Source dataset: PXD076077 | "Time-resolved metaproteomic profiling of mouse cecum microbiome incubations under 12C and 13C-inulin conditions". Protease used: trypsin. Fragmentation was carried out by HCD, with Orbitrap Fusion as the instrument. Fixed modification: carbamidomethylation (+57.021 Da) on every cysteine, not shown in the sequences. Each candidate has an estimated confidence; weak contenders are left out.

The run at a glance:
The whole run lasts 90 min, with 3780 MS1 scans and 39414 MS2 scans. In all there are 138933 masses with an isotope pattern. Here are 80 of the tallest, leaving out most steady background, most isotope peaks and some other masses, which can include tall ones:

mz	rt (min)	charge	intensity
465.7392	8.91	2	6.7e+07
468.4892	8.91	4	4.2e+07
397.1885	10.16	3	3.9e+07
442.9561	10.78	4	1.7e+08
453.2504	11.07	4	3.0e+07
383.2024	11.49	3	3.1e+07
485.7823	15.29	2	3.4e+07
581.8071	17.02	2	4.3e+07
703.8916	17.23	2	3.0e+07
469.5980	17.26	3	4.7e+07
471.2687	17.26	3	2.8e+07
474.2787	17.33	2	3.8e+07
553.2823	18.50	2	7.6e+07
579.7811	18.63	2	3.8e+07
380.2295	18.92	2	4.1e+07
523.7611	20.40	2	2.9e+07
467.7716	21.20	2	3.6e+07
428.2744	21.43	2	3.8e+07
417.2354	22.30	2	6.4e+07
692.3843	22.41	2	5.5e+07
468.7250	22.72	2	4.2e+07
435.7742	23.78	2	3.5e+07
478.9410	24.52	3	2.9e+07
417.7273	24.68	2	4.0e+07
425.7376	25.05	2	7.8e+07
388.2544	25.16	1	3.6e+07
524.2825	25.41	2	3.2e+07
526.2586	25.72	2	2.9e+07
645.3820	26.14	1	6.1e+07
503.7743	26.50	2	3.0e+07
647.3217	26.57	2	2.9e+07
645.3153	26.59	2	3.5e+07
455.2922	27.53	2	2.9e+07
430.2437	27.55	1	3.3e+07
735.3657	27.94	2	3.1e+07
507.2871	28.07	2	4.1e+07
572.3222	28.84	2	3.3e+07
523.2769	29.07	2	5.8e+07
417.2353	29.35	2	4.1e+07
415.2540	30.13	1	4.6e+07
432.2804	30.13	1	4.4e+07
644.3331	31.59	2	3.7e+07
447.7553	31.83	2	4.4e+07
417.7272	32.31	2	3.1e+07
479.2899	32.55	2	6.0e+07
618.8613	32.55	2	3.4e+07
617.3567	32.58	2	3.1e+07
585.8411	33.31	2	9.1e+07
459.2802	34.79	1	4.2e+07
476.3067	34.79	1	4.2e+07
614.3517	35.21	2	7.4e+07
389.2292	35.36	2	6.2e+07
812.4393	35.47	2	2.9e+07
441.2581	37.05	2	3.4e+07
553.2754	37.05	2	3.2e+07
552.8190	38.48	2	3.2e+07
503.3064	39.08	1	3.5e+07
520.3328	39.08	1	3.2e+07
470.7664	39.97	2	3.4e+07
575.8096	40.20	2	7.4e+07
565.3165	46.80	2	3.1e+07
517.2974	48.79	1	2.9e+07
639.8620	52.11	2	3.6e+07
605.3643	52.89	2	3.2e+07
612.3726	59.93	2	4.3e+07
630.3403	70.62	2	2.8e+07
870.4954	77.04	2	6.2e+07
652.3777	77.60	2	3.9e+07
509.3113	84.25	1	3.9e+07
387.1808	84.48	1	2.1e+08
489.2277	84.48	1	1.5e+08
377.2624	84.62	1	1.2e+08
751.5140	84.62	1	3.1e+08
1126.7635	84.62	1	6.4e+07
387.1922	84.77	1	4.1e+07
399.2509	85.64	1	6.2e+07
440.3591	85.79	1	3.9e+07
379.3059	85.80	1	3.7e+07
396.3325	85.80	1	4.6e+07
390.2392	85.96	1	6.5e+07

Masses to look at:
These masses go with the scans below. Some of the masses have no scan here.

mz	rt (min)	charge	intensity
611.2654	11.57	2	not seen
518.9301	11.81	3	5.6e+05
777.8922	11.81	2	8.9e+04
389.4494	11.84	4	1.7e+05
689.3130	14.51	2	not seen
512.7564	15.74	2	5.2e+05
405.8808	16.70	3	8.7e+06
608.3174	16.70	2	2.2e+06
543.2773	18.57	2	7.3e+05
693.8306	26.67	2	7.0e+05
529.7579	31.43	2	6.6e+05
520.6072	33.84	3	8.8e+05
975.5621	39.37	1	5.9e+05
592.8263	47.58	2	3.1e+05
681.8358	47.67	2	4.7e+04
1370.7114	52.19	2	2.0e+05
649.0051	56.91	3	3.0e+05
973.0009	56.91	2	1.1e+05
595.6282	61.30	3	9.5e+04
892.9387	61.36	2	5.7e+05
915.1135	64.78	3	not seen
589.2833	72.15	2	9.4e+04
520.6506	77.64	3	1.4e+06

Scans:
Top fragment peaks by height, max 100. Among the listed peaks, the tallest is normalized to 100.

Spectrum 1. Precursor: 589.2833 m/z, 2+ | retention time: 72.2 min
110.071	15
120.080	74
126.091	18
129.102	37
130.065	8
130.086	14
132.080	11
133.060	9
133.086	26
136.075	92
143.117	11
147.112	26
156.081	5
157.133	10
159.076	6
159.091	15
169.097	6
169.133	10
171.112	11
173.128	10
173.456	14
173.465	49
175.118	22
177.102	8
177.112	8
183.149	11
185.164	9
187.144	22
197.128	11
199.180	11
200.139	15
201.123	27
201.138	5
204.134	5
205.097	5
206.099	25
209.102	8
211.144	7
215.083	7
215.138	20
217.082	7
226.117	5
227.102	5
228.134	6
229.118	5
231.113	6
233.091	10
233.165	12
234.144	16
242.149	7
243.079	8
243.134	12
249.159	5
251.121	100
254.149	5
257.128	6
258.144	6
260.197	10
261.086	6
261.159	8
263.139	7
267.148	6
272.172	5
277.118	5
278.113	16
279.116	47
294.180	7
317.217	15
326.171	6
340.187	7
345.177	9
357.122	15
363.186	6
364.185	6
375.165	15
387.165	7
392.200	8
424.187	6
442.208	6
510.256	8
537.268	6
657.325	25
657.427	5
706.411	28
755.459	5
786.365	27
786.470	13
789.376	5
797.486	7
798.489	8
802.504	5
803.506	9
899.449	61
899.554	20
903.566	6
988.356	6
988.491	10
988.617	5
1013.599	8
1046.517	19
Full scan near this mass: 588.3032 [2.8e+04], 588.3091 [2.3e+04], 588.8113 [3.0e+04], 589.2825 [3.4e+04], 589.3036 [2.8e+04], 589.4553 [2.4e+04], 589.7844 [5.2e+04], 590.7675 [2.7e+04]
Possible peptides:
* MFLEFFESK, 99%
Marked peaks:
* 147.11 = y1
* 234.14 = y2
* 363.19 = y3
* 510.26 = y4
* 657.33 = y5
* 786.37 = y6
* 899.45 = y7
* 1046.52 = y8
* 279.12 = b2
* 392.20 = b3
* 129.10 = y1-H2O
* 130.09 = y1-NH3
* 345.18 = y3-H2O
* 251.12 = a2
* 424.19 = internal EFF
* 537.27 = internal FLEF
* 120.08 = immonium F

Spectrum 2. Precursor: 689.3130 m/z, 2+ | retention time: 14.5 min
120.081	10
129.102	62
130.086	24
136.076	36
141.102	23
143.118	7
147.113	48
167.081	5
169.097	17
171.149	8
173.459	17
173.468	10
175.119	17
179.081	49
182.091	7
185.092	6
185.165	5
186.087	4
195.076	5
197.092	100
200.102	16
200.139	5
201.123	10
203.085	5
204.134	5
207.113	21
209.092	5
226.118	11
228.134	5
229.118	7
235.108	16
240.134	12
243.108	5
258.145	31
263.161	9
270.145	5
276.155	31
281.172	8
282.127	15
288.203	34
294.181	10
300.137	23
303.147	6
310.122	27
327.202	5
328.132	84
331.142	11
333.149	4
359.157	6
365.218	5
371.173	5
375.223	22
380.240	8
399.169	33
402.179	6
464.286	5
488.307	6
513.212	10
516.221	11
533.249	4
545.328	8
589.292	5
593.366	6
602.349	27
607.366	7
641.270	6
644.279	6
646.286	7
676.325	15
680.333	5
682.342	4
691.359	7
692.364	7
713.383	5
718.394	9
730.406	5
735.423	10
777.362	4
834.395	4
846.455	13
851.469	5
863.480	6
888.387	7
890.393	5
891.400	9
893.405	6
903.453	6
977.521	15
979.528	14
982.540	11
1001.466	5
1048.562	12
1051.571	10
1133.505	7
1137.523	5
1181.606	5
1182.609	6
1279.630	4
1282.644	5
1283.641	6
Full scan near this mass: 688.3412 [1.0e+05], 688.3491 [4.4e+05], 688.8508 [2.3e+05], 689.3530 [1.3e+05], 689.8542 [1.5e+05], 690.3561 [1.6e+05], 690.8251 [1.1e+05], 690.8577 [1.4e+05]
Possible peptides:
* DKDDNLSGEDIR with an M+1 precursor, 75%
* other, 25%
Marked peaks:
* 175.12 = y1
* 288.20 = y2
* 589.29 = y5
* 676.33 = y6
* 903.45 = y8
* 1133.51 = y10
* 359.16 = b3
* 226.12 = b2-H2O

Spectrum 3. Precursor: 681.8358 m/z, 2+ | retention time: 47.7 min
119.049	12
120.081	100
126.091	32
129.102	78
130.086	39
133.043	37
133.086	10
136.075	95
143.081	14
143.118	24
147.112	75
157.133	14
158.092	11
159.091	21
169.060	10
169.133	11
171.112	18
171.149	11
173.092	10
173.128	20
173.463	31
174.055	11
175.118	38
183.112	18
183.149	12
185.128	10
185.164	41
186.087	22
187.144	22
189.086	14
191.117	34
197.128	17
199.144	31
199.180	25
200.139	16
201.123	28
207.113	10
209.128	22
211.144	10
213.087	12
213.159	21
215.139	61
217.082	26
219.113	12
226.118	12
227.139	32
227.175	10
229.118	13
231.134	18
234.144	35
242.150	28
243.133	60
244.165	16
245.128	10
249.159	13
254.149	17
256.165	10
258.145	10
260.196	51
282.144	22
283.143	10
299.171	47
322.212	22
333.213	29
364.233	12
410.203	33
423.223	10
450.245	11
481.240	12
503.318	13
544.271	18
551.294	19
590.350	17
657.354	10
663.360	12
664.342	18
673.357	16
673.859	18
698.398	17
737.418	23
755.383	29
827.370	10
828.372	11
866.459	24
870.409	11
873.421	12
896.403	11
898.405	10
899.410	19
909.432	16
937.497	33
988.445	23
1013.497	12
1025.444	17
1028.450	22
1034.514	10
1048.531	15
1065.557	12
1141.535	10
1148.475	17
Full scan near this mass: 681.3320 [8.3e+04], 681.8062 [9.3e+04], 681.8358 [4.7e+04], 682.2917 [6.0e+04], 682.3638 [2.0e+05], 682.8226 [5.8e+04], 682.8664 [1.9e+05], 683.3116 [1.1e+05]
Possible peptides: unidentified

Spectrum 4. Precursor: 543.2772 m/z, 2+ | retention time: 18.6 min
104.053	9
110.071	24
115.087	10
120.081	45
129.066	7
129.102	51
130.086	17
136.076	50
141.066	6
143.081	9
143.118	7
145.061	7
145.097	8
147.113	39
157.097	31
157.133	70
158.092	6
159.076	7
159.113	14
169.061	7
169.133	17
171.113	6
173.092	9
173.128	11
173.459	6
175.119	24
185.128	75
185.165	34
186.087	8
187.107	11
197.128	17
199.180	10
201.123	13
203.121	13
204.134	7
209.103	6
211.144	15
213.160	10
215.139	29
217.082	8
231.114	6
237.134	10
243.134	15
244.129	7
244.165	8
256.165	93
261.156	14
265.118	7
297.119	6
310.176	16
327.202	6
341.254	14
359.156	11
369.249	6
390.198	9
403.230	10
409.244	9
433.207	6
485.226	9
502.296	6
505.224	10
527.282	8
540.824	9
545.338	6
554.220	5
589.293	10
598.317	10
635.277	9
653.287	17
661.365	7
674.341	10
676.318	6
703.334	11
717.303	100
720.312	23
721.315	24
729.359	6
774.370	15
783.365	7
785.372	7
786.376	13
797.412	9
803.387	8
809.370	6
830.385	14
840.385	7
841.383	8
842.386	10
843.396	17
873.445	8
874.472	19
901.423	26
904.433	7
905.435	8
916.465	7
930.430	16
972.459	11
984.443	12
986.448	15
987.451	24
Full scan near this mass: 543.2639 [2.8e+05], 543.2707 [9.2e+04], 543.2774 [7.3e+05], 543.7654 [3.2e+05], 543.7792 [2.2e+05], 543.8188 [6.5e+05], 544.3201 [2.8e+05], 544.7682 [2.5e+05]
Possible peptides:
* LAALPDDEGGK, 99%
Marked peaks:
* 147.11 = y1
* 204.13 = y2
* 261.16 = y3
* 390.20 = y4
* 505.22 = y5
* 717.30 = y7
* 359.16 = y7²⁺
* 830.39 = y8
* 901.42 = y9
* 972.46 = y10
* 185.13 = b2
* 256.17 = b3
* 369.25 = b4
* 129.10 = y1-H2O
* 130.09 = y1-NH3
* 187.11 = y2-NH3
* 244.13 = y3-NH3
* 157.13 = a2
* 341.25 = a4

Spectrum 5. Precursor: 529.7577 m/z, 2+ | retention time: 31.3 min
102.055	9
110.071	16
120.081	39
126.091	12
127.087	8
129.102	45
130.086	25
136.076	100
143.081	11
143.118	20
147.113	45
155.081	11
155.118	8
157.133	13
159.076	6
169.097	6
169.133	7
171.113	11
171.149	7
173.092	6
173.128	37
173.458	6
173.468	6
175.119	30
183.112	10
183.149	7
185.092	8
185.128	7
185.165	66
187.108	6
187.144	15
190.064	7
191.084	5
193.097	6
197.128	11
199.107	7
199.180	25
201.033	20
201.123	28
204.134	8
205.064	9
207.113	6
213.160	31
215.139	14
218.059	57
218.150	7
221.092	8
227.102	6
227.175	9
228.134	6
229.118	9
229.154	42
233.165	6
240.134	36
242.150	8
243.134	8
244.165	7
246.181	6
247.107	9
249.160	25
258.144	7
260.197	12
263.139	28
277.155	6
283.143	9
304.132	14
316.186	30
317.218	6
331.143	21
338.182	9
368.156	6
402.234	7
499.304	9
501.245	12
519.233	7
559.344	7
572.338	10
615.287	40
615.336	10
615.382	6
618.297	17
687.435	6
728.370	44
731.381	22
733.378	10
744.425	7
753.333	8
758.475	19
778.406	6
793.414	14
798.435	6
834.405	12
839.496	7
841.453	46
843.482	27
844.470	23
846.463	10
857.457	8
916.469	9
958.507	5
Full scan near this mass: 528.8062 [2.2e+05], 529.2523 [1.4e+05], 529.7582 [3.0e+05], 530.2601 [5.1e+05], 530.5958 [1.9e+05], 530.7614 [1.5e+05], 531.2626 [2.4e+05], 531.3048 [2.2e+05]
Possible peptides:
* GCLINYYR, 99%
Marked peaks:
* 175.12 = y1
* 338.18 = y2
* 501.25 = y3
* 615.29 = y4
* 728.37 = y5
* 841.45 = y6
* 218.06 = b2
* 331.14 = b3
* 190.06 = a2
* 136.08 = immonium Y

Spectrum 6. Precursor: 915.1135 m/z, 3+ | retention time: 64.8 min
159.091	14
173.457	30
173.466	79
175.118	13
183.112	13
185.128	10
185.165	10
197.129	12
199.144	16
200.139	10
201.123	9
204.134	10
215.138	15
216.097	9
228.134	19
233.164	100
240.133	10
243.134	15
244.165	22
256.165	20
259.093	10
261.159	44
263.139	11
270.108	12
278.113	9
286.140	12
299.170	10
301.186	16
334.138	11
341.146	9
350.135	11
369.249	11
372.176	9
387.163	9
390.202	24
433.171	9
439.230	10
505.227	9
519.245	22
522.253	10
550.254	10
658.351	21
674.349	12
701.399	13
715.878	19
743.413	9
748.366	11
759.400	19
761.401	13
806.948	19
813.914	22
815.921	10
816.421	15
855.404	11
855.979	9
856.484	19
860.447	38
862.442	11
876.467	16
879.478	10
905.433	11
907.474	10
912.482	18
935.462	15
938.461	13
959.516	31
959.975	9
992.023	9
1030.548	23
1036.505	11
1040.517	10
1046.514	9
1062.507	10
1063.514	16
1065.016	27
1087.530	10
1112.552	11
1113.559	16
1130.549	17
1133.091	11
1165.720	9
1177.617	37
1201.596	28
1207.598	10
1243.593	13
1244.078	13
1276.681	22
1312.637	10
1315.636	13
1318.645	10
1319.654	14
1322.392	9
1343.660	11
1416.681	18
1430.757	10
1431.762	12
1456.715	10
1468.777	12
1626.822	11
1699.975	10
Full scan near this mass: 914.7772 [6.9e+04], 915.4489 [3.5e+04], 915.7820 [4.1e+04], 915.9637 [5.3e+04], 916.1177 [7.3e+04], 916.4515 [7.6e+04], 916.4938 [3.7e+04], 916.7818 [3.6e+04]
Possible peptides:
* FIEEVGYYNPLTNPDEVKLEEDK with an M+2 precursor, 90%
Marked peaks:
* 761.40 = y6
* 1201.60 = y10
* 1315.64 = y11
* 1416.68 = y12
* 1626.82 = y14
* 813.91 = y14²⁺
* 1062.51 = y18²⁺
* 261.16 = b2
* 390.20 = b3
* 519.25 = b4
* 233.16 = a2
* 286.14 = internal EVG
* 372.18 = internal IEE

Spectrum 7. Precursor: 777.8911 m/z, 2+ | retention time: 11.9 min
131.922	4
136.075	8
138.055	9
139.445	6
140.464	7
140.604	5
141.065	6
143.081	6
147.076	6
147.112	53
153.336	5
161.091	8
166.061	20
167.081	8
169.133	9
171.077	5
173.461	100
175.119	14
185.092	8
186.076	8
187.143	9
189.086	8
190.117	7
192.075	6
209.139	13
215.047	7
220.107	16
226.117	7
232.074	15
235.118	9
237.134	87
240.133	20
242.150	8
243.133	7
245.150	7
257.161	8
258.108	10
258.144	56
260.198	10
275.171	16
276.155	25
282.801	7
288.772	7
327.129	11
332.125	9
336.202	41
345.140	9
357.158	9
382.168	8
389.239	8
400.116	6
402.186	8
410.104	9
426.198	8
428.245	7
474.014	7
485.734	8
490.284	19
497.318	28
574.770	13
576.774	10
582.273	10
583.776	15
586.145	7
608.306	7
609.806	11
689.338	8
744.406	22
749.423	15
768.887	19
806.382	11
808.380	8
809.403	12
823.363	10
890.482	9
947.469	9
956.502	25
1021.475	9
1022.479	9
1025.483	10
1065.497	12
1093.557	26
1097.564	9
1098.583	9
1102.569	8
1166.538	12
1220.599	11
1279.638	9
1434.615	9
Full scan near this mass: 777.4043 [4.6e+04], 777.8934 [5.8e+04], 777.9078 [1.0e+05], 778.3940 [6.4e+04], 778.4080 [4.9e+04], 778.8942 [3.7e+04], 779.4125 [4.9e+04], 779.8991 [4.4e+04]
Possible peptides:
* STSSVHSHLETLEK, 99%
Marked peaks:
* 147.11 = y1
* 276.16 = y2
* 389.24 = y3
* 490.28 = y4
* 956.50 = y8
* 1093.56 = y9
* 189.09 = b2
* 823.36 = b8
* 1065.50 = b10
* 1166.54 = b11
* 583.78 = b11²⁺
* 1279.64 = b12
* 258.14 = y2-H2O
* 171.08 = b2-H2O
* 258.11 = b3-H2O
* 345.14 = b4-H2O
* 574.77 = b11-H2O²⁺
* 161.09 = a2
* 768.89 = precursor-H2O²⁺

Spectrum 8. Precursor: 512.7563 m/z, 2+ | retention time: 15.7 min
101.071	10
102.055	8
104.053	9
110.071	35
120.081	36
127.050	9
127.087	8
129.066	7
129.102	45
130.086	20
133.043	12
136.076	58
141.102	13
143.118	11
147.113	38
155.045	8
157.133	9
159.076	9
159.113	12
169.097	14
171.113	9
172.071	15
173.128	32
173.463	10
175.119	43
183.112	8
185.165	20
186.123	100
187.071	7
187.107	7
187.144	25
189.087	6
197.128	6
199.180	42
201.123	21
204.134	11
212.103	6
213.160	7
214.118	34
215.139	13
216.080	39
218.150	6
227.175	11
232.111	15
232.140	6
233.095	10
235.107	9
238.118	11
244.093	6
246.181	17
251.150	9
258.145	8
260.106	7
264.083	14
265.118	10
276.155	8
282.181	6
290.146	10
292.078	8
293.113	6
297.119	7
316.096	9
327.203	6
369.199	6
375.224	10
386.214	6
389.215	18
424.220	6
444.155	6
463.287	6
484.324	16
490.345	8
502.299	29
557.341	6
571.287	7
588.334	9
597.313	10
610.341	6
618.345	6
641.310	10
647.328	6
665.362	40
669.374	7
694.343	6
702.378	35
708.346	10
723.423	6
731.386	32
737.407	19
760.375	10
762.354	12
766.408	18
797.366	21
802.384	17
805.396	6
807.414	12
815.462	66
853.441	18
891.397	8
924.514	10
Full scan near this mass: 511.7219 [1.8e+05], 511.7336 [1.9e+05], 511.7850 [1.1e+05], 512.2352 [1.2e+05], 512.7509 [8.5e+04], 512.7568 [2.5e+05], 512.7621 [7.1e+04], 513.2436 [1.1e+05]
Possible peptides:
* GNSTYLVDR, 99%
Marked peaks:
* 175.12 = y1
* 290.15 = y2
* 389.22 = y3
* 502.30 = y4
* 665.36 = y5
* 766.41 = y6
* 853.44 = y7
* 172.07 = b2
* 155.05 = b2-NH3
* 136.08 = immonium Y

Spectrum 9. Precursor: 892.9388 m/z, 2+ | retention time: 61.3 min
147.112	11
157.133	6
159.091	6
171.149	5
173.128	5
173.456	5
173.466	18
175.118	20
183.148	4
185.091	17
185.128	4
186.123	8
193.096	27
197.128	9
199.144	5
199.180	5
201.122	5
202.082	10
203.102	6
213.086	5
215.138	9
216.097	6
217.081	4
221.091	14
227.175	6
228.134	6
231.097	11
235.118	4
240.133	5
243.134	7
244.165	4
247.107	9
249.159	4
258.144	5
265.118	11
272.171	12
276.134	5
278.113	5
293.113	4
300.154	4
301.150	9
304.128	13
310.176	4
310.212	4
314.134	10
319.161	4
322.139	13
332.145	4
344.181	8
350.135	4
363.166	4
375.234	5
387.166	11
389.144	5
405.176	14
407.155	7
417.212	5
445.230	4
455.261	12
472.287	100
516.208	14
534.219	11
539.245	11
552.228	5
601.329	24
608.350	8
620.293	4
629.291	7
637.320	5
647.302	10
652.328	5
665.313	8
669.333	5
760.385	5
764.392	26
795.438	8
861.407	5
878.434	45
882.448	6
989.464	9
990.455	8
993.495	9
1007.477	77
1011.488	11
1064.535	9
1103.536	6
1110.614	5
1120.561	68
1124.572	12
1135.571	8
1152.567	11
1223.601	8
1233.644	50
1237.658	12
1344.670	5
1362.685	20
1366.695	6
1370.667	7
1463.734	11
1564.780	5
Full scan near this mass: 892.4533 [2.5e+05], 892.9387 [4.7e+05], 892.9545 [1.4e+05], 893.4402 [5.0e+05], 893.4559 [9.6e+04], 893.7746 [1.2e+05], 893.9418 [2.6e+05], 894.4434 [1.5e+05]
Possible peptides:
* GYTTELLENYEPSLR, 99%
Marked peaks:
* 175.12 = y1
* 375.23 = y3
* 472.29 = y4
* 601.33 = y5
* 764.39 = y6
* 878.43 = y7
* 1007.48 = y8
* 1120.56 = y9
* 1233.64 = y10
* 1362.69 = y11
* 1463.73 = y12
* 1564.78 = y13
* 221.09 = b2
* 322.14 = b3
* 552.23 = b5
* 665.31 = b6
* 455.26 = y4-NH3
* 861.41 = y7-NH3
* 989.46 = y8-H2O
* 990.46 = y8-NH3
* 1103.54 = y9-NH3
* 1344.67 = y11-H2O
* 304.13 = b3-H2O
* 405.18 = b4-H2O
* 534.22 = b5-H2O
* 647.30 = b6-H2O
* 760.39 = b7-H2O
* 193.10 = a2
* 637.32 = a6
* 173.13 = internal SL-CO
* 185.09 = internal PS
* 199.18 = internal LL-CO
* 201.12 = internal SL
* 203.10 = internal TT
* 213.09 = internal TE-H2O
* 215.14 = internal EL-CO
* 227.18 = internal LL
* 231.10 = internal TE
* 243.13 = internal EL
* 247.11 = internal YT-H2O
* 265.12 = internal YT
* 278.11 = internal NY
* 293.11 = internal YE
* 314.13 = internal EPS
* 332.15 = internal TTE
* 344.18 = internal TEL
* 389.14 = internal ENY-H2O
* 407.16 = internal ENY
* 445.23 = internal TTEL

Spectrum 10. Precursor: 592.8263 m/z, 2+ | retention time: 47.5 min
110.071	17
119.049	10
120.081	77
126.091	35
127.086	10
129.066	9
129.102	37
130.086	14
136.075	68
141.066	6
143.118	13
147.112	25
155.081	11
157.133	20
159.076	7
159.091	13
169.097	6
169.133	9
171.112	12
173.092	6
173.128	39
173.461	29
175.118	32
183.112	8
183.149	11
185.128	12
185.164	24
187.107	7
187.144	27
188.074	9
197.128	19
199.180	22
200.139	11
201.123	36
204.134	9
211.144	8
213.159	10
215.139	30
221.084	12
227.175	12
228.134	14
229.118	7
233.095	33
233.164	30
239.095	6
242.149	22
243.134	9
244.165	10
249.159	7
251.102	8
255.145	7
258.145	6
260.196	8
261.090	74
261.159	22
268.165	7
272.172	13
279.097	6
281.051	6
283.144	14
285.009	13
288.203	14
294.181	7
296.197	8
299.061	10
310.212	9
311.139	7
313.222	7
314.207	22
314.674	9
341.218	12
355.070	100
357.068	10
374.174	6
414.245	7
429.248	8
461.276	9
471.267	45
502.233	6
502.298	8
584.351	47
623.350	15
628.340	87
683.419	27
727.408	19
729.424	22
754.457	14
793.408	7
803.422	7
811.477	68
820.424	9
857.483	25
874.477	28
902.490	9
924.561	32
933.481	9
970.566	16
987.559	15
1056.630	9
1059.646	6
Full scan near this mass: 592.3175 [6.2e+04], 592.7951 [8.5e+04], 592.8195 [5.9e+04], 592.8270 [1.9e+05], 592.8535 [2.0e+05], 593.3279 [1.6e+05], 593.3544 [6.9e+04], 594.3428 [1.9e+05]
Possible peptides:
* MEIGAVVAAAPR, 99%
Marked peaks:
* 175.12 = y1
* 272.17 = y2
* 414.25 = y4
* 584.35 = y6
* 683.42 = y7
* 754.46 = y8
* 811.48 = y9
* 924.56 = y10
* 261.09 = b2
* 374.17 = b3
* 502.23 = b5
* 255.15 = y2-NH3
* 233.10 = a2
Likely interfering peptide: ITIQNLEVVR/2 at m/z 592.85, with b2 215.14, y4 502.30, y6 729.42, y7 857.48, y8 970.57

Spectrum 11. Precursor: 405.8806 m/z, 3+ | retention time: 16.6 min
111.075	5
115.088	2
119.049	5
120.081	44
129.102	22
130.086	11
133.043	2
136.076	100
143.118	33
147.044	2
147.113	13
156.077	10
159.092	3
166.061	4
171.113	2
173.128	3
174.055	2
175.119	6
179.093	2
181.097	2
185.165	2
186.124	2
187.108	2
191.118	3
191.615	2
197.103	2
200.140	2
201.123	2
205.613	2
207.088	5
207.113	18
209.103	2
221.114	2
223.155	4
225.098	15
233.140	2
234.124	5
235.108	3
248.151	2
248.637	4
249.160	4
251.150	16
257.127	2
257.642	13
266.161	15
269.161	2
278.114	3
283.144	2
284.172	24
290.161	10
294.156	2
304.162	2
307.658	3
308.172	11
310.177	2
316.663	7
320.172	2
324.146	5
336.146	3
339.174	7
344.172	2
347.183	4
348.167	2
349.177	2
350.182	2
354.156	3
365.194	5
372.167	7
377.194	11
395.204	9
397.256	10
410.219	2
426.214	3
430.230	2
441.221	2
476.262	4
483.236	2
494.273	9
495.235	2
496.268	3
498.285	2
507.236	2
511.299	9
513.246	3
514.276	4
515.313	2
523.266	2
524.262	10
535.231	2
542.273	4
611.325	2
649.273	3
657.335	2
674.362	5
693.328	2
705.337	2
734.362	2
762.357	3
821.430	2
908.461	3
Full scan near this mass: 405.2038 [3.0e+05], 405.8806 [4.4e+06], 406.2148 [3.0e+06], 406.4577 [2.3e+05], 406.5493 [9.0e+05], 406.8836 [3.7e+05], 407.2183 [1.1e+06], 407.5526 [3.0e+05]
Possible peptides:
* GIHSFYNLHK, 99%
Marked peaks:
* 147.11 = y1
* 284.17 = y2
* 397.26 = y3
* 511.30 = y4
* 674.36 = y5
* 821.43 = y6
* 908.46 = y7
* 523.27 = y8²⁺
* 349.18 = y8³⁺
* 171.11 = b2
* 308.17 = b3
* 395.20 = b4
* 542.27 = b5
* 705.34 = b6
* 129.10 = y1-H2O
* 130.09 = y1-NH3
* 266.16 = y2-H2O
* 494.27 = y4-NH3
* 657.34 = y5-NH3
* 290.16 = b3-H2O
* 377.19 = b4-H2O
* 524.26 = b5-H2O
* 143.12 = a2
* 514.28 = a5
* 197.10 = internal HS-CO
* 207.09 = internal HS-H2O
* 207.11 = internal SF-CO
* 223.16 = internal IH-CO
* 225.10 = internal HS
* 235.11 = internal SF
* 251.15 = internal IH
* 278.11 = internal YN
* 354.16 = internal HSF-H2O
* 365.19 = internal NLH
* 372.17 = internal HSF
* 535.23 = internal HSFY
* 120.08 = immonium F
* 136.08 = immonium Y

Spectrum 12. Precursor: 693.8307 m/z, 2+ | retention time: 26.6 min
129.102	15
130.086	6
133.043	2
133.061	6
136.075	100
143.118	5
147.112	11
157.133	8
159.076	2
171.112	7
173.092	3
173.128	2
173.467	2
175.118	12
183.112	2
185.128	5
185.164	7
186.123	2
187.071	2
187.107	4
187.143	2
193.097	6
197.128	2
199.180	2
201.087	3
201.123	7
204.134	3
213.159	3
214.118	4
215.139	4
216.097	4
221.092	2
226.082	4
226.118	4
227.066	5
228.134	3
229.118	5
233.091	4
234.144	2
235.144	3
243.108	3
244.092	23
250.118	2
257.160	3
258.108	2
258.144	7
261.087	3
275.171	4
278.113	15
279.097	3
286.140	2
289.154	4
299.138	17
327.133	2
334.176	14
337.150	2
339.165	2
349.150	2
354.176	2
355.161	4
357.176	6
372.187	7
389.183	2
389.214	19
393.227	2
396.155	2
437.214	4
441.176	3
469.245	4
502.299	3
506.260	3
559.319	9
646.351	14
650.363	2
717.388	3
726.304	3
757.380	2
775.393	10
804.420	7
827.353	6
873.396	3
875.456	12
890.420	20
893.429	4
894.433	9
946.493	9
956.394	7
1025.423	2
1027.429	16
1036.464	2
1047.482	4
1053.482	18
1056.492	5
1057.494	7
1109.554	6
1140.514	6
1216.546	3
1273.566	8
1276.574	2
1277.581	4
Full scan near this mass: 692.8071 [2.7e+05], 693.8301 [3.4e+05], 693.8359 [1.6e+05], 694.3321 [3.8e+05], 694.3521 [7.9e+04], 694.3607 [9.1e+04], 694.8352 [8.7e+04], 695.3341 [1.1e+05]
Possible peptides:
* LGYYDESGINQK, 99%
Marked peaks:
* 147.11 = y1
* 275.17 = y2
* 389.21 = y3
* 502.30 = y4
* 559.32 = y5
* 646.35 = y6
* 775.39 = y7
* 890.42 = y8
* 1053.48 = y9
* 1216.55 = y10
* 1273.57 = y11
* 171.11 = b2
* 334.18 = b3
* 129.10 = y1-H2O
* 130.09 = y1-NH3
* 257.16 = y2-H2O
* 258.14 = y2-NH3
* 372.19 = y3-NH3
* 757.38 = y7-H2O
* 873.40 = y8-NH3
* 1036.46 = y9-NH3
* 143.12 = a2
* 193.10 = internal GY-CO
* 221.09 = internal GY
* 228.13 = internal IN
* 243.11 = internal NQ
* 279.10 = internal YD
* 299.14 = internal YY-CO
* 327.13 = internal YY
* 136.08 = immonium Y

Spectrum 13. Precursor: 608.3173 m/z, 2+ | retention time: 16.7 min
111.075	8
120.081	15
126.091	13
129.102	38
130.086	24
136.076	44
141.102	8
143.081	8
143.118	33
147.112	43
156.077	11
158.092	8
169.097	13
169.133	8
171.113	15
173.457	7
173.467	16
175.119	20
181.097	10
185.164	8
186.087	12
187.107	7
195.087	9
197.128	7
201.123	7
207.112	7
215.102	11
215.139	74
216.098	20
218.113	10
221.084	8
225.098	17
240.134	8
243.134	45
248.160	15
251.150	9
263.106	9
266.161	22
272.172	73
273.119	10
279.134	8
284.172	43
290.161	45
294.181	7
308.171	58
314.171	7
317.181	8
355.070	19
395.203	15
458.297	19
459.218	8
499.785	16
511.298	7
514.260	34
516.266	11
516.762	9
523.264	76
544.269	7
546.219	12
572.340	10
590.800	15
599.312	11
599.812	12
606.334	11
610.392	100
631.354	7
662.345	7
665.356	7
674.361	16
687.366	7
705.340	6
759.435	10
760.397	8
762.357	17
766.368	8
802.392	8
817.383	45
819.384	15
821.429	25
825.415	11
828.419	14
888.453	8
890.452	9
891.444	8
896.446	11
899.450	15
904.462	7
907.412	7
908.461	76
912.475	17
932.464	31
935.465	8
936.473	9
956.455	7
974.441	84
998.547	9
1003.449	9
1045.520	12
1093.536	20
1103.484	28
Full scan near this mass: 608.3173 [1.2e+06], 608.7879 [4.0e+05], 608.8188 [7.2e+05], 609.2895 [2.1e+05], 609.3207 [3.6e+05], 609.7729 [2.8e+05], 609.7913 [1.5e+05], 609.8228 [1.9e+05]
Same neutral mass as scan 11, in a different charge state and at about the same time. Shared peaks include that scan's b6, y1, y2, y4, y5, y6, y7 and y8²⁺.
Possible peptides:
* GIHSFYNLHK, 99%
Marked peaks:
* 147.11 = y1
* 284.17 = y2
* 511.30 = y4
* 674.36 = y5
* 821.43 = y6
* 908.46 = y7
* 1045.52 = y8
* 523.26 = y8²⁺
* 171.11 = b2
* 308.17 = b3
* 395.20 = b4
* 705.34 = b6
* 819.38 = b7
* 932.46 = b8
* 129.10 = y1-H2O
* 130.09 = y1-NH3
* 266.16 = y2-H2O
* 890.45 = y7-H2O
* 514.26 = y8-H2O²⁺
* 290.16 = b3-H2O
* 143.12 = a2
* 904.46 = a8
* 599.31 = precursor-H2O²⁺
* 120.08 = immonium F
* 136.08 = immonium Y
* 599.81 = precursor-H2O²⁺ 13C

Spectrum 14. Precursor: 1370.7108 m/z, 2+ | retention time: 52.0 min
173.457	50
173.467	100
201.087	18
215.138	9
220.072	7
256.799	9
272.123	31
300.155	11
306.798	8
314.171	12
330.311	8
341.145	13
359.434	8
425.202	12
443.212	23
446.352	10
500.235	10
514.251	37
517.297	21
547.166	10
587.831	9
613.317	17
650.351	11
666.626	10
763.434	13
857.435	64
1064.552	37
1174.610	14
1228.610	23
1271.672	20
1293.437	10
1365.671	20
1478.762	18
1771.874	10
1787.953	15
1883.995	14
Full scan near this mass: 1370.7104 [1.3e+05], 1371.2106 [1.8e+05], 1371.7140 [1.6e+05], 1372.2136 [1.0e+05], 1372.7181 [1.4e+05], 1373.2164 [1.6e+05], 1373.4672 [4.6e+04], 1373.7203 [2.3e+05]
Possible peptides:
* EIAEAVPNEPLVLHGGSGIPQDQIEK, 90%
Marked peaks:
* 517.30 = y4
* 857.44 = y7
* 1228.61 = y12
* 1365.67 = y13
* 1478.76 = y14
* 1787.95 = y17
* 1064.55 = y20²⁺
* 314.17 = b3
* 443.21 = b4
* 514.25 = b5
* 613.32 = b6
* 1884.00 = b19
* 425.20 = b4-H2O
* 215.14 = a2
* 201.09 = internal AE
* 272.12 = internal AEA
* 300.16 = internal EAV
* 341.15 = internal PNE
* 650.35 = internal PNEPLV

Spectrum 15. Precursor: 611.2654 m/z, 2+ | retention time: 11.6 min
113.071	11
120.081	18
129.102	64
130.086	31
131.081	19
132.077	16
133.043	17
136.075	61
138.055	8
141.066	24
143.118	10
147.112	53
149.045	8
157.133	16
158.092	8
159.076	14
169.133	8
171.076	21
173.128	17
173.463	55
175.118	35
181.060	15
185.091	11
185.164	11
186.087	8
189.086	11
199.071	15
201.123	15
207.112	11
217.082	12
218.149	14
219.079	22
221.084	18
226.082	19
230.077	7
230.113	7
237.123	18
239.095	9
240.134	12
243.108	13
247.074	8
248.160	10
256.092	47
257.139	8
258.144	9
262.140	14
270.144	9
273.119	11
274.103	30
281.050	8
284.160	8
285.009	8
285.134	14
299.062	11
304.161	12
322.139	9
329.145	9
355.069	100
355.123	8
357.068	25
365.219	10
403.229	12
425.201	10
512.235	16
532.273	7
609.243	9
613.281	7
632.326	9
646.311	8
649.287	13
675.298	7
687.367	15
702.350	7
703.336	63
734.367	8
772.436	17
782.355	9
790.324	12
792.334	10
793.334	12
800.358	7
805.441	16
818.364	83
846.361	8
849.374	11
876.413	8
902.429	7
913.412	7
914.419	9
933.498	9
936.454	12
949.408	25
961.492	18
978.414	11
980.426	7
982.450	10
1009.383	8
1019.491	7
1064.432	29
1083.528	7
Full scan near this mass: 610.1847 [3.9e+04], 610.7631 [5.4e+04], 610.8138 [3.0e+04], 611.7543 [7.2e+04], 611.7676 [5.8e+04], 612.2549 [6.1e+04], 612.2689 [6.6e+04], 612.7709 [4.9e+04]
Possible peptides:
* GVDEDGNEVER with an M+3 precursor, 90%
Marked peaks:
* 175.12 = y1
* 304.16 = y2
* 403.23 = y3
* 532.27 = y4
* 646.31 = y5
* 703.34 = y6
* 818.36 = y7
* 158.09 = y1-NH3
* 800.36 = y7-H2O
* 129.10 = a2

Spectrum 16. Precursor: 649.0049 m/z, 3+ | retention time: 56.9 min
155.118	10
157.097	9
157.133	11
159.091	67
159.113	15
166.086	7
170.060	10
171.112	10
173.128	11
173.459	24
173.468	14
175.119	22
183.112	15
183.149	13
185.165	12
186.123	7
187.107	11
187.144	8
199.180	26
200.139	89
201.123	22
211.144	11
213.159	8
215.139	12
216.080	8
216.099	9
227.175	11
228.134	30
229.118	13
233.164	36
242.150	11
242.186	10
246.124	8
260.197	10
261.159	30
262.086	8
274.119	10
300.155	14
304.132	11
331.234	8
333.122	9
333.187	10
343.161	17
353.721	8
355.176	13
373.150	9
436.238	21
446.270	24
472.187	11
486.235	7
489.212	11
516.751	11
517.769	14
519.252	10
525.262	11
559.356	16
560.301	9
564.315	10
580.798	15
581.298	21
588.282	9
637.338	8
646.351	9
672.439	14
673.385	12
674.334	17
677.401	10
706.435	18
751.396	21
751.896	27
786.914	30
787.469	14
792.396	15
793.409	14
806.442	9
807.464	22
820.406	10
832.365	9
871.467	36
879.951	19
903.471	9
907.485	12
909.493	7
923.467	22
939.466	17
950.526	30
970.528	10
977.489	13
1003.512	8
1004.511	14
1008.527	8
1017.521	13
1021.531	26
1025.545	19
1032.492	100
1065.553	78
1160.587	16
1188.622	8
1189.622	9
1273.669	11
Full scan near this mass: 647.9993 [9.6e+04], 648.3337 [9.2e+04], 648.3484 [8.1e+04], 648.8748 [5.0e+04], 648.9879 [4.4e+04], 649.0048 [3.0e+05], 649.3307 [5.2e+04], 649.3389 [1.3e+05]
Possible peptides:
* VSWADIIKPDSTINTER, 99%
Marked peaks:
* 175.12 = y1
* 519.25 = y4
* 820.41 = y7
* 1032.49 = y9
* 516.75 = y9²⁺
* 1160.59 = y10
* 580.80 = y10²⁺
* 1273.67 = y11
* 637.34 = y11²⁺
* 751.40 = y13²⁺
* 786.91 = y14²⁺
* 879.95 = y15²⁺
* 923.47 = y16²⁺
* 187.11 = b2
* 355.18 = b3-H2O
* 159.11 = a2
* 300.16 = internal ADI
* 373.15 = internal WAD
* 486.24 = internal WADI
* 159.09 = immonium W
* 581.30 = y10²⁺ 13C
* 751.90 = y13²⁺ 13C

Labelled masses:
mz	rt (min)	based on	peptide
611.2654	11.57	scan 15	GVDEDGNEVER with an M+3 precursor
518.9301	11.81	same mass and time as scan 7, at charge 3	STSSVHSHLETLEK
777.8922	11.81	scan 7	STSSVHSHLETLEK
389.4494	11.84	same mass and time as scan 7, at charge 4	STSSVHSHLETLEK
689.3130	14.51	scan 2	DKDDNLSGEDIR with an M+1 precursor (uncertain)
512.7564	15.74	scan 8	GNSTYLVDR
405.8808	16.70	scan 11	GIHSFYNLHK
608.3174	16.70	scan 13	GIHSFYNLHK
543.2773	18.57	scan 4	LAALPDDEGGK
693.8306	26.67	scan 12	LGYYDESGINQK
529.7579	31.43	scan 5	GCLINYYR
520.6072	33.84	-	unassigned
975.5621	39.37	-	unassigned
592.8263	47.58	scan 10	MEIGAVVAAAPR
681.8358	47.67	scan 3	unassigned
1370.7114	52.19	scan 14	EIAEAVPNEPLVLHGGSGIPQDQIEK
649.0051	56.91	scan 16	VSWADIIKPDSTINTER
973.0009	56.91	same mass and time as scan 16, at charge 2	VSWADIIKPDSTINTER
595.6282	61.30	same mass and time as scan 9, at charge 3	GYTTELLENYEPSLR
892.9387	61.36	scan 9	GYTTELLENYEPSLR
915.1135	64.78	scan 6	FIEEVGYYNPLTNPDEVKLEEDK with an M+2 precursor
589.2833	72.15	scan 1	MFLEFFESK
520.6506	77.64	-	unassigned